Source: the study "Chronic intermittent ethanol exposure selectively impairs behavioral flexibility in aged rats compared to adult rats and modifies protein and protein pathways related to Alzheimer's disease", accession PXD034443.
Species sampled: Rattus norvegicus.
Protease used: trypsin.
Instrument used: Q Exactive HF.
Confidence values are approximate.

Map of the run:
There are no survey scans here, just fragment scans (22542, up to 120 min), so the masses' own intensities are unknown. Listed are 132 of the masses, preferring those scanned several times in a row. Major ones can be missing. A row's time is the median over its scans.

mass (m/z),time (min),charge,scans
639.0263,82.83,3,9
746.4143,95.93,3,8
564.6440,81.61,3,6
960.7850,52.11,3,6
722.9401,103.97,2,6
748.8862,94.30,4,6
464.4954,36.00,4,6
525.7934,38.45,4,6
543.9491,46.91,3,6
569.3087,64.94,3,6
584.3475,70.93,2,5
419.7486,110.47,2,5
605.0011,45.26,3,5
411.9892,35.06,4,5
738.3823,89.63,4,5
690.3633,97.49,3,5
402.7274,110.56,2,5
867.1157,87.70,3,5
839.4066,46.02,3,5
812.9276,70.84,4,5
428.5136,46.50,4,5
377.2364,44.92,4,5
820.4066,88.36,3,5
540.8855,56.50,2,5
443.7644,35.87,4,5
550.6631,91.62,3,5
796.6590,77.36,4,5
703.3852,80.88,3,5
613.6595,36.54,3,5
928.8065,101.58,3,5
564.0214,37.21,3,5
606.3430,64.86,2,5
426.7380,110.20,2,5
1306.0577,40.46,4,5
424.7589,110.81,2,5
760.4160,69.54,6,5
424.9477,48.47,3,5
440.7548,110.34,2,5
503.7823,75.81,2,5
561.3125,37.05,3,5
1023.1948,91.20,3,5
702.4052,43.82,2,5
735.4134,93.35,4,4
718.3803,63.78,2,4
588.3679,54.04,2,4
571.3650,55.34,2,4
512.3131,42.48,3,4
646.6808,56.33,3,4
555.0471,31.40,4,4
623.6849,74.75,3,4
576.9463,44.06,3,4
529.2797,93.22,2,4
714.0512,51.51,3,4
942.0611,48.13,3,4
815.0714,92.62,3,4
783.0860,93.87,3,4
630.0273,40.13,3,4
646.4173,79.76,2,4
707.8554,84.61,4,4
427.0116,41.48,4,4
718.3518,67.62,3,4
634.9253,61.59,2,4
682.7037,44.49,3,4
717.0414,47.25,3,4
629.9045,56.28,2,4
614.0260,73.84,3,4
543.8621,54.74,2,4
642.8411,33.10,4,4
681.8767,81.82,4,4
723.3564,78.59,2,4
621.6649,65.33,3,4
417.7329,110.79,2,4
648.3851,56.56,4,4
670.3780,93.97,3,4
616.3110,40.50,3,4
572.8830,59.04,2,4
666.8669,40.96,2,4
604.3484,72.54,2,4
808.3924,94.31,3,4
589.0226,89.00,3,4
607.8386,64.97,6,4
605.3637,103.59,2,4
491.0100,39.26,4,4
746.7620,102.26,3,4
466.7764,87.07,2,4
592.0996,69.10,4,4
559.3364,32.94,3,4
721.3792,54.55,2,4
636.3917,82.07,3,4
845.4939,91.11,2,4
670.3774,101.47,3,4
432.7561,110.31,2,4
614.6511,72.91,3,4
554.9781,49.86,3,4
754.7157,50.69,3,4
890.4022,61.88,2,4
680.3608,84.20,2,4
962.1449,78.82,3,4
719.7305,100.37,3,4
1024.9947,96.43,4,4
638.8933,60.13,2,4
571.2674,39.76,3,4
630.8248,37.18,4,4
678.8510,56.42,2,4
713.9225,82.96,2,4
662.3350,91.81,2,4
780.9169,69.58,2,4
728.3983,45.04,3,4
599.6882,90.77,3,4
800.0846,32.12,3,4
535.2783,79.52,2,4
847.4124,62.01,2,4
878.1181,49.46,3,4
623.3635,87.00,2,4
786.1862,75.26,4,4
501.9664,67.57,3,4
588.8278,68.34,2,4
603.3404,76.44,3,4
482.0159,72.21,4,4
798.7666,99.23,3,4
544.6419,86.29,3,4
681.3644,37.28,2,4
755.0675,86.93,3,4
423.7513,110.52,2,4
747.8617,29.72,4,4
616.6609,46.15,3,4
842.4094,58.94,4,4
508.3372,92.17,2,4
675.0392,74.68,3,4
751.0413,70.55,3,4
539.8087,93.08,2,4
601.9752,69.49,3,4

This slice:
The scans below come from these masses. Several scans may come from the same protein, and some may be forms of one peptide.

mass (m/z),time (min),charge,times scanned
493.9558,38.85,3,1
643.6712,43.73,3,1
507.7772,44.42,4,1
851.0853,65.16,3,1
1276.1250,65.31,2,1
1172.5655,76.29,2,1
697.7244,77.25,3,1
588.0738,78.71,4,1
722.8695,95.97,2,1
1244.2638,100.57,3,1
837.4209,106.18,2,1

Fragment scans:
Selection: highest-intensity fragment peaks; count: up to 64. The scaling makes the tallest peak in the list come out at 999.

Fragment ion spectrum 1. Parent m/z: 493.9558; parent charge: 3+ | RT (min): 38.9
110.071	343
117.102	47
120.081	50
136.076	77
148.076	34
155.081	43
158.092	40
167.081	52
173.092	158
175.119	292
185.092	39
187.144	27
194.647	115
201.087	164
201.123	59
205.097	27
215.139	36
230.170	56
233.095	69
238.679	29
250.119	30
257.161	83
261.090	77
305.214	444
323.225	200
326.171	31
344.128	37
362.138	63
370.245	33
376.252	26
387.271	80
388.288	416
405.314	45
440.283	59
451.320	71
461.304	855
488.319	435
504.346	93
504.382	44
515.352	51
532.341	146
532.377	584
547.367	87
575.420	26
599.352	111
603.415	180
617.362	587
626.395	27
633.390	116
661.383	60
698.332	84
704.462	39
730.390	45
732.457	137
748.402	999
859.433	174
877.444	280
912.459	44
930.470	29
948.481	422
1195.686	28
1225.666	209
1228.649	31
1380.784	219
Peptide: VK[TMTpro]AEMETLVR (99%)
Protein: Dihydropyrimidinase-related protein 5 (Dpysl5, Q9JHU0)
Annotated peaks: 158.09 y1-17; 173.09 internal AE-28; 175.12 y1; 187.14 internal TL-28; 201.09 internal AE; 215.14 internal TL; 233.10 internal EM-28; 257.16 y2-17; 261.09 internal EM; 305.21 tag ion; 344.13 internal MET-18; 362.14 internal MET; 370.25 y3-17; 387.27 y3; 488.32 y4; 504.35 internal K[TMTpro]A; 504.38 a2; 515.35 b2-17; 532.38 b2; 575.42 a3; 599.35 y5-18; 603.42 b3; 617.36 y5; 633.39 internal K[TMTpro]AE; 704.46 a4; 730.39 y6-18; 732.46 b4; 748.40 y6; 859.43 y7-18; 877.44 y7; 930.47 y8-18; 948.48 y8; 1380.78 y9

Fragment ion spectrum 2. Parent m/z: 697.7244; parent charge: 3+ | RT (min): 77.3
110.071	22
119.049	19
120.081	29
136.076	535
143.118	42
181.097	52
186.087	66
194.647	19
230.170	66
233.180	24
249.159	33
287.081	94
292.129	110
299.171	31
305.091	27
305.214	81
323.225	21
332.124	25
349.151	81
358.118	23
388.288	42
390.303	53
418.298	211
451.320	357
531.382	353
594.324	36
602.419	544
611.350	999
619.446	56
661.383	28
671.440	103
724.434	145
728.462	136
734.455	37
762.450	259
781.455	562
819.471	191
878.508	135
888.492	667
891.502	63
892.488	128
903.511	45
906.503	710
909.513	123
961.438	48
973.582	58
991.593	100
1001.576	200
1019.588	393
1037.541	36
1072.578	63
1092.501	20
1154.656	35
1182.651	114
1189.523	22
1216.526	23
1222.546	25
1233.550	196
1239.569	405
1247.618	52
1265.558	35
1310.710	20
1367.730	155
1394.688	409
Peptide: [TMTpro]-LIAC[Carbamidomethyl]GSLYQGIC[Carbamidomethyl]K[TMTpro] (99%)
Protein: Plexin-A4 (Plxna4, D3ZES7)
Annotated peaks: 136.08 Y immonium; 186.09 internal QG; 287.08 internal C[Carbamidomethyl]GS-18; 292.13 internal YQ; 299.17 internal QGI; 305.09 internal C[Carbamidomethyl]GS; 305.21 tag ion; 349.15 internal YQG; 390.30 a1; 418.30 b1; 451.32 y1; 531.38 b2; 594.32 y2-17; 602.42 b3; 611.35 y2; 724.43 y3; 734.46 a4; 762.45 b4; 781.46 y4; 819.47 b5; 878.51 a6; 888.49 b6-18; 892.49 y5-17; 906.50 b6; 909.51 y5; 991.59 a7; 1001.58 b7-18; 1019.59 b7; 1072.58 y6; 1154.66 a8; 1182.65 b8; 1310.71 b9; 1367.73 b10

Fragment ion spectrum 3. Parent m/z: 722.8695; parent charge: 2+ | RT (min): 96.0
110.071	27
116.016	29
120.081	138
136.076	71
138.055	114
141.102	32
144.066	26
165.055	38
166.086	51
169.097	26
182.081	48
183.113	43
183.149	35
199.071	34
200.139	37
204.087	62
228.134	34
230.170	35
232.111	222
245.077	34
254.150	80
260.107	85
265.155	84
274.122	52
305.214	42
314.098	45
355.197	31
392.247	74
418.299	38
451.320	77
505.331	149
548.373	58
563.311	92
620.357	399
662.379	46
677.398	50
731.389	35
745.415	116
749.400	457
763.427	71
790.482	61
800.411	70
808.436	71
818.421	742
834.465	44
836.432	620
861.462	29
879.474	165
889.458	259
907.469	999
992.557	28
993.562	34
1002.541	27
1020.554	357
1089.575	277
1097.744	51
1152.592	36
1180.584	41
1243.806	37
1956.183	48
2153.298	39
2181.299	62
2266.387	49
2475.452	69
Peptide: [TMTpro]-SLDESALC[Carbamidomethyl]VF (99%)
Protein: Plexin-A4 (Plxna4, D3ZES7)
Annotated peaks: 120.08 F immonium; 166.09 y1; 232.11 internal C[Carbamidomethyl]V-28; 245.08 internal DE; 260.11 internal C[Carbamidomethyl]V; 265.16 y2; 274.12 internal LC[Carbamidomethyl]; 305.21 tag ion; 392.25 b1; 505.33 b2; 620.36 b3; 731.39 b4-18; 749.40 b4; 808.44 a5; 818.42 b5-18; 836.43 b5; 879.47 a6; 889.46 b6-18; 907.47 b6; 992.56 a7; 993.56 a7 13C; 1002.54 b7-18; 1020.55 b7; 1152.59 a8; 1180.58 b8

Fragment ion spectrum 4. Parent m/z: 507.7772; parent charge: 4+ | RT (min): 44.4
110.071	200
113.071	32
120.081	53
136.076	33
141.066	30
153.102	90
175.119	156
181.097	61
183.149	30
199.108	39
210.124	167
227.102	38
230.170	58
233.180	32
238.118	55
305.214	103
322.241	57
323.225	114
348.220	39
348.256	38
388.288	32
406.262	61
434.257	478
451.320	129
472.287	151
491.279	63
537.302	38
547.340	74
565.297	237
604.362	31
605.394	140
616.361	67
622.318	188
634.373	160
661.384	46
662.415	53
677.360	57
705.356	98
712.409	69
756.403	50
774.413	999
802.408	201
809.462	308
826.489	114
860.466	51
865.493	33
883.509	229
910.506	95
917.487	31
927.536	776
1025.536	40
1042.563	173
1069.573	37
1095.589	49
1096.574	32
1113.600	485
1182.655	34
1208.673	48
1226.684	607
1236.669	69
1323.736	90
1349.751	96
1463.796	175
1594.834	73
Peptide: [TMTpro]-EMGT[Dehydrated]PLADTPTRPVTR (85%)
Protein: Dihydropyrimidinase-related protein 5 (Dpysl5, Q9JHU0)
Annotated peaks: 113.07 internal GT[Dehydrated]-28; 141.07 internal GT[Dehydrated]; 153.10 internal T[Dehydrated]P-28; 175.12 y1; 181.10 internal T[Dehydrated]P; 199.11 internal TP; 238.12 internal GT[Dehydrated]P; 305.21 tag ion; 406.26 a1; 434.26 b1; 472.29 y4; 537.30 a2; 565.30 b2; 622.32 b3; 677.36 a4; 705.36 b4; 712.41 y6-17; 774.41 a5; 802.41 b5; 809.46 y7-17; 826.49 y7; 910.51 y8-17; 927.54 y8; 1025.54 y9-17; 1042.56 y9; 1095.59 y10-18; 1096.57 y10-17; 1113.60 y10; 1208.67 y11-18; 1226.68 y11; 1323.74 y12; 1463.80 y14; 1594.83 y15

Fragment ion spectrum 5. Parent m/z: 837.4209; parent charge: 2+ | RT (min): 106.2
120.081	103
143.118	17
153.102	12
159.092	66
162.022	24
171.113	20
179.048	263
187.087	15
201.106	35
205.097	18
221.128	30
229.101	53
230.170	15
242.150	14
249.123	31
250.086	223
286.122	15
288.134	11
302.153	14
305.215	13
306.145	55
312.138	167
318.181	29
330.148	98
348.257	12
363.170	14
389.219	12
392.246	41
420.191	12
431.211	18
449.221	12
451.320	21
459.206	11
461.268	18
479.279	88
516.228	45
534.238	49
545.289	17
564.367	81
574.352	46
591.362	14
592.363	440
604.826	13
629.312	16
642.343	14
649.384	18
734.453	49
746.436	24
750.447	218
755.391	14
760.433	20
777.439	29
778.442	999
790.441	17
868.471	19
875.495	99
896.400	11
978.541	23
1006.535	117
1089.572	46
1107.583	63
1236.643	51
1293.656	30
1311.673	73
Peptide: [TMTpro]-SSLWPMTFGLAC[Carbamidomethyl] (99%)
Protein: NADH dehydrogenase [ubiquinone] iron-sulfur protein 7, mitochondrial (Ndufs7, F7ELE5)
Annotated peaks: 120.08 F immonium; 143.12 internal GL-28; 159.09 W immonium; 171.11 internal GL; 179.05 y1; 201.11 internal PM-28; 205.10 internal FG; 221.13 internal TF-28; 229.10 internal PM; 242.15 internal GLA; 249.12 internal TF; 250.09 y2; 288.13 internal TFG-18; 305.22 tag ion; 306.15 internal TFG; 312.14 internal PMT-18; 318.18 internal FGL; 330.15 internal PMT; 363.17 y3; 389.22 internal FGLA; 392.25 b1; 420.19 y4; 461.27 b2-18; 479.28 b2; 516.23 internal WPMT; 534.24 internal PMTFG; 564.37 a3; 574.35 b3-18; 592.36 b3; 750.45 a4; 760.43 b4-18; 778.44 b4; 875.50 b5; 896.40 y8; 978.54 a6; 1006.54 b6; 1089.57 b7-18; 1107.58 b7; 1236.64 b8-18; 1293.66 b9-18; 1311.67 b9

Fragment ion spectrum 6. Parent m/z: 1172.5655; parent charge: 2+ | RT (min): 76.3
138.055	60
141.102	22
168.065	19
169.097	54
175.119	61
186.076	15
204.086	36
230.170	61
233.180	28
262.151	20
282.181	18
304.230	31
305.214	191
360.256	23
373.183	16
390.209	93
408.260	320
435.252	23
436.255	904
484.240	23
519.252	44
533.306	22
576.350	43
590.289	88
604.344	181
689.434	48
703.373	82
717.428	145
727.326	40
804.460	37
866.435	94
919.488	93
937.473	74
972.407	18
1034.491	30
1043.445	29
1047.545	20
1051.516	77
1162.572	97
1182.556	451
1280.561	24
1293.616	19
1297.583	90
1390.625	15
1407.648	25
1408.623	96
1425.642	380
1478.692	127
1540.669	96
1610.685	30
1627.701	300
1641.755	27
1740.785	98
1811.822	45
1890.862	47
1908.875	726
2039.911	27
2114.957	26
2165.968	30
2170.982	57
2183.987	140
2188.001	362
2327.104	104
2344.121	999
Peptide: [TMTpro]-MPAISDQDMNAYLAEQSR (99%)
Protein: Plexin-A4 (Plxna4, D3ZES7)
Annotated peaks: 141.10 internal PA-28; 169.10 internal PA; 175.12 y1; 262.15 y2; 282.18 internal PAI; 305.21 tag ion; 373.18 y3-17; 390.21 y3; 408.26 a1; 436.26 b1; 484.24 internal PAISD; 519.25 y4; 533.31 b2; 576.35 a3; 590.29 y5; 604.34 b3; 689.43 a4; 703.37 y6; 717.43 b4; 804.46 b5; 866.44 y7; 919.49 b6; 937.47 y8; 1034.49 y9-17; 1047.55 b7; 1051.52 y9; 1162.57 b8; 1182.56 y10; 1280.56 y11-17; 1293.62 b9; 1297.58 y11; 1390.63 b10-17; 1407.65 b10; 1408.62 y12-17; 1425.64 y12; 1478.69 b11; 1540.67 y13; 1610.69 y14-17; 1627.70 y14; 1641.76 b12; 1740.79 y15; 1811.82 y16; 1890.86 y17-18; 1908.88 y17; 2344.12 p

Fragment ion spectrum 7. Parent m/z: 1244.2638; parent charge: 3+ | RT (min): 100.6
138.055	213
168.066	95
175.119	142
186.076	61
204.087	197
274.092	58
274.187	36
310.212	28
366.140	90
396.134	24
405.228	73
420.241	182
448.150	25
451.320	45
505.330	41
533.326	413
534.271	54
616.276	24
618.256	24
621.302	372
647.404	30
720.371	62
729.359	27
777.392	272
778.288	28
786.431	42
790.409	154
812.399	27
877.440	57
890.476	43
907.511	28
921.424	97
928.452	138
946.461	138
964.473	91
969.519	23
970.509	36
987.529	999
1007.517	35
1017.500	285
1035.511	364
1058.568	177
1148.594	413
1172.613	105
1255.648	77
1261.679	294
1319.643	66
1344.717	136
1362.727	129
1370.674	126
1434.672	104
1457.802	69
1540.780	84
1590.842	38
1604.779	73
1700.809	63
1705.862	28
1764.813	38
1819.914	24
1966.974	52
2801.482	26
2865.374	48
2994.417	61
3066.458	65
Peptide: [TMTpro]-DIPC[Carbamidomethyl]SSALLTIDDNFC[Carbamidomethyl]GLDM[Oxidation]NAPLGVSEMVR (99%)
Protein: Plexin-A4 (Plxna4, D3ZES7)
Annotated peaks: 175.12 y1; 274.19 y2; 405.23 y3; 420.24 b1; 448.15 internal DM[Oxidation]NA; 505.33 a2; 533.33 b2; 534.27 y4; 616.28 internal PC[Carbamidomethyl]SSAL; 621.30 y5; 720.37 y6; 777.39 y7; 790.41 b4; 877.44 b5; 890.48 y8; 946.46 b6-18; 964.47 b6; 969.52 y9-18; 970.51 y9-17; 987.53 y9; 1007.52 a7; 1017.50 b7-18; 1035.51 b7; 1058.57 y10; 1148.59 b8; 1172.61 y11; 1255.65 y12-64; 1261.68 b9; 1319.64 y12; 1344.72 b10-18; 1362.73 b10; 1370.67 y13-64; 1434.67 y13; 1457.80 b11-18; 1540.78 y15-64; 1590.84 b12; 1604.78 y15; 1700.81 y16-64; 1705.86 b13; 1764.81 y16; 1819.91 b14; 1966.97 b15

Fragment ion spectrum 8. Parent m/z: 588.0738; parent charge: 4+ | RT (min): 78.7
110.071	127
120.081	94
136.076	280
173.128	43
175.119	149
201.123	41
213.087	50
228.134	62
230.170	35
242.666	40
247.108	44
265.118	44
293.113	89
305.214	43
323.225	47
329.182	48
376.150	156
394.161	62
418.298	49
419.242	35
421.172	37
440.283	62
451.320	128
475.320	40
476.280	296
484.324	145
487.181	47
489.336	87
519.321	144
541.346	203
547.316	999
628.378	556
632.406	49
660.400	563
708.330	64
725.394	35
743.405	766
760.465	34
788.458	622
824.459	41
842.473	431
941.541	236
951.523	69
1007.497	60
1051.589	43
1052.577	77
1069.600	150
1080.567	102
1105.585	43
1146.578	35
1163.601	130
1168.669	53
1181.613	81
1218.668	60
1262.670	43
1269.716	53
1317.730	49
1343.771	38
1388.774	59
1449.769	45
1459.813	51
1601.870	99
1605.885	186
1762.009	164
Peptide: [TMTpro]-GNALQYETVQVVDSGPVLR (99%)
Protein: Plexin-A4 (Plxna4, D3ZES7)
Annotated peaks: 136.08 Y immonium; 173.13 internal TV-28; 175.12 y1; 201.12 internal TV; 228.13 internal VQ; 242.67 y4^2; 265.12 internal YE-28; 293.11 internal YE; 305.21 tag ion; 329.18 internal TVQ; 376.15 internal YET-18; 394.16 internal YET; 421.17 internal QYE; 476.28 b2; 484.32 y4; 519.32 a3; 541.35 y5; 547.32 b3; 628.38 y6; 632.41 a4; 660.40 b4; 725.39 y7-18; 743.41 y7; 760.47 a5; 788.46 b5; 824.46 y8-18; 842.47 y8; 941.54 y9; 951.52 b6; 1051.59 y10-18; 1052.58 y10-17; 1069.60 y10; 1080.57 b7; 1163.60 b8-18; 1168.67 y11; 1181.61 b8; 1262.67 b9-18; 1269.72 y12

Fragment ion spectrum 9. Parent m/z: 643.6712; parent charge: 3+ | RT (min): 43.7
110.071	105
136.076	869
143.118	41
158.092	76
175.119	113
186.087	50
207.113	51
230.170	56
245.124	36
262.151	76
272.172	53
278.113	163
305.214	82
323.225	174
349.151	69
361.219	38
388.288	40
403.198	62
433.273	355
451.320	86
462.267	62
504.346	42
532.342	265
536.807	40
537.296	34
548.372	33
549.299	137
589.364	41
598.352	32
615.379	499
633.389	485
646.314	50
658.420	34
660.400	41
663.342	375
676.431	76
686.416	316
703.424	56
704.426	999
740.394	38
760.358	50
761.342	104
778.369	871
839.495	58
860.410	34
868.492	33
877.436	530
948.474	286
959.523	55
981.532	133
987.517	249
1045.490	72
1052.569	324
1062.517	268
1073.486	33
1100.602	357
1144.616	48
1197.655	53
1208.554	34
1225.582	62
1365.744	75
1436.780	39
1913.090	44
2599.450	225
Peptide: [TMTpro]-QVTAYNAVN[Deamidated]NSTVSR (99%)
Protein: Plexin-A4 (Plxna4, D3ZES7)
Annotated peaks: 136.08 Y immonium; 158.09 y1-17; 175.12 y1; 186.09 internal NA; 245.12 y2-17; 262.15 y2; 278.11 internal YN; 305.21 tag ion; 349.15 internal AYN; 361.22 y3; 433.27 b1; 462.27 y4; 504.35 a2; 532.34 b2; 549.30 y5; 615.38 b3-18; 633.39 b3; 646.31 y6-17; 663.34 y6; 676.43 a4; 686.42 b4-18; 704.43 b4; 760.36 y7-18; 761.34 y7-17; 778.37 y7; 860.41 y8-17; 877.44 y8; 948.47 y9; 981.53 b6; 1045.49 y10-17; 1052.57 b7; 1062.52 y10; 1208.55 y11-17; 1225.58 y11

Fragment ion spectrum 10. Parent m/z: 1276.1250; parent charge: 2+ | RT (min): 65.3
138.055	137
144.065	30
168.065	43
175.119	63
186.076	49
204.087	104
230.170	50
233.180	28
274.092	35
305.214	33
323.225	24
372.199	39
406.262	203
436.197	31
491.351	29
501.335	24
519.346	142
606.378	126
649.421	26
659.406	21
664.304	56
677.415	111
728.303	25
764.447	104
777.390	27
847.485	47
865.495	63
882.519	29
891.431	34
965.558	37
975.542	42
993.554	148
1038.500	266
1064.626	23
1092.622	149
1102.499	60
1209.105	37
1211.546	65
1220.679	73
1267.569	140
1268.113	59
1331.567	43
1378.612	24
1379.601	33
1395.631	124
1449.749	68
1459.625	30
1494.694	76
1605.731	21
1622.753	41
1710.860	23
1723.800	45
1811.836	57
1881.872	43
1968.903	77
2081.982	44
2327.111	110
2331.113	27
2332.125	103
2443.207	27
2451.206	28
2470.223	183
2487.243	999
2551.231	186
Peptide: [TMTpro]-TISASTQVQGGDFNLYENM[Oxidation]R (99%)
Protein: Dihydropyrimidinase-related protein 5 (Dpysl5, Q9JHU0)
Annotated peaks: 175.12 y1; 305.21 tag ion; 372.20 y3-64; 406.26 b1; 436.20 y3; 491.35 a2; 501.34 b2-18; 519.35 b2; 606.38 b3; 649.42 a4; 659.41 b4-18; 664.30 y5-64; 677.42 b4; 728.30 y5; 764.45 b5; 777.39 y6-64; 847.49 b6-18; 865.50 b6; 891.43 y7-64; 965.56 a7; 975.54 b7-18; 993.55 b7; 1038.50 y8-64; 1064.63 a8; 1092.62 b8; 1102.50 y8; 1220.68 b9; 1267.57 y11-64; 1331.57 y11; 1395.63 y12-64; 1449.75 b12; 1459.63 y12; 1494.69 y13-64; 1622.75 y14-64; 1710.86 b14; 1723.80 y15-64; 1881.87 y17-64; 1968.90 y18-64; 2081.98 y19-64; 2551.23 p

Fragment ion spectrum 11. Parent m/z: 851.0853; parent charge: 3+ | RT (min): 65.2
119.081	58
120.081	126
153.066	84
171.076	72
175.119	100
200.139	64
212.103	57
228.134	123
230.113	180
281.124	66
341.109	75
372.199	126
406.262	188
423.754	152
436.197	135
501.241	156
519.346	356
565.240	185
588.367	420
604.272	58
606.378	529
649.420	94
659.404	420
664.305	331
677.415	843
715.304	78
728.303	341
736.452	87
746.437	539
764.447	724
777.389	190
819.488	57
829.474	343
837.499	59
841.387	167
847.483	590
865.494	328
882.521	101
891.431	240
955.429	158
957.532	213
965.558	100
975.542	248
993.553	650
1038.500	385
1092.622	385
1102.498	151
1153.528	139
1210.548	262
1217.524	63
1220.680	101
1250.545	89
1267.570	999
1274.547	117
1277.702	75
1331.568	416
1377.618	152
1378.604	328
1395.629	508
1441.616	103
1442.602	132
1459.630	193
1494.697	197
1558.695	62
Same neutral mass as scan 10, at another charge and at about the same time. Recurring here: scan 10's b8, b9, y1, y3, y5, y8, y11 and y12.
Peptide: [TMTpro]-TISASTQVQGGDFNLYENM[Oxidation]R (99%)
Protein: Dihydropyrimidinase-related protein 5 (Dpysl5, Q9JHU0)
Annotated peaks: 120.08 F immonium; 153.07 y2-17^2; 175.12 y1; 200.14 internal QV-28; 212.10 internal TQ-18; 228.13 internal QV; 230.11 internal TQ; 372.20 y3-64; 406.26 b1; 436.20 y3; 501.24 y4-64; 519.35 b2; 565.24 y4; 588.37 b3-18; 606.38 b3; 649.42 a4; 659.40 b4-18; 664.31 y5-64; 677.42 b4; 728.30 y5; 736.45 a5; 746.44 b5-18; 764.45 b5; 777.39 y6-64; 837.50 a6; 841.39 y6; 847.48 b6-18; 865.49 b6; 891.43 y7-64; 955.43 y7; 965.56 a7; 975.54 b7-18; 993.55 b7; 1038.50 y8-64; 1092.62 b8; 1102.50 y8; 1153.53 y9-64; 1210.55 y10-64; 1217.52 y9; 1220.68 b9; 1267.57 y11-64; 1274.55 y10; 1277.70 b10; 1331.57 y11; 1395.63 y12-64; 1441.62 y12-18; 1442.60 y12-17; 1459.63 y12; 1494.70 y13-64; 1558.70 y13

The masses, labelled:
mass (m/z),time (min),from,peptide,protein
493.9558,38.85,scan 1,VK[TMTpro]AEMETLVR,Dpysl5
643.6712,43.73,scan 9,[TMTpro]-QVTAYNAVN[Deamidated]NSTVSR,Plxna4
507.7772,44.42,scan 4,[TMTpro]-EMGT[Dehydrated]PLADTPTRPVTR,Dpysl5
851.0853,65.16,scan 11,[TMTpro]-TISASTQVQGGDFNLYENM[Oxidation]R,Dpysl5
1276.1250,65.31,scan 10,[TMTpro]-TISASTQVQGGDFNLYENM[Oxidation]R,Dpysl5
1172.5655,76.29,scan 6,[TMTpro]-MPAISDQDMNAYLAEQSR,Plxna4
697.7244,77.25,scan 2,[TMTpro]-LIAC[Carbamidomethyl]GSLYQGIC[Carbamidomethyl]K[TMTpro],Plxna4
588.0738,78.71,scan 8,[TMTpro]-GNALQYETVQVVDSGPVLR,Plxna4
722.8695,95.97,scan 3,[TMTpro]-SLDESALC[Carbamidomethyl]VF,Plxna4
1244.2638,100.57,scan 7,[TMTpro]-DIPC[Carbamidomethyl]SSALLTIDDNFC[Carbamidomethyl]GLDM[Oxidation]NAPLGVSEMVR,Plxna4
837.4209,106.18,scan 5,[TMTpro]-SSLWPMTFGLAC[Carbamidomethyl],Ndufs7

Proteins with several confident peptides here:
- Scans 1, 4, 10 and 11: 3 peptides of Dihydropyrimidinase-related protein 5 (Dpysl5, Q9JHU0). These scans cover residues 141-150, 412-431 and 506-521 of its 564 residues.
- Scans 2, 3, 6, 7, 8 and 9: 6 peptides of Plexin-A4 (Plxna4, D3ZES7). These scans cover residues 126-138, 348-357, 389-419, 464-482, 1600-1614 and 1820-1837 of its 1893 residues.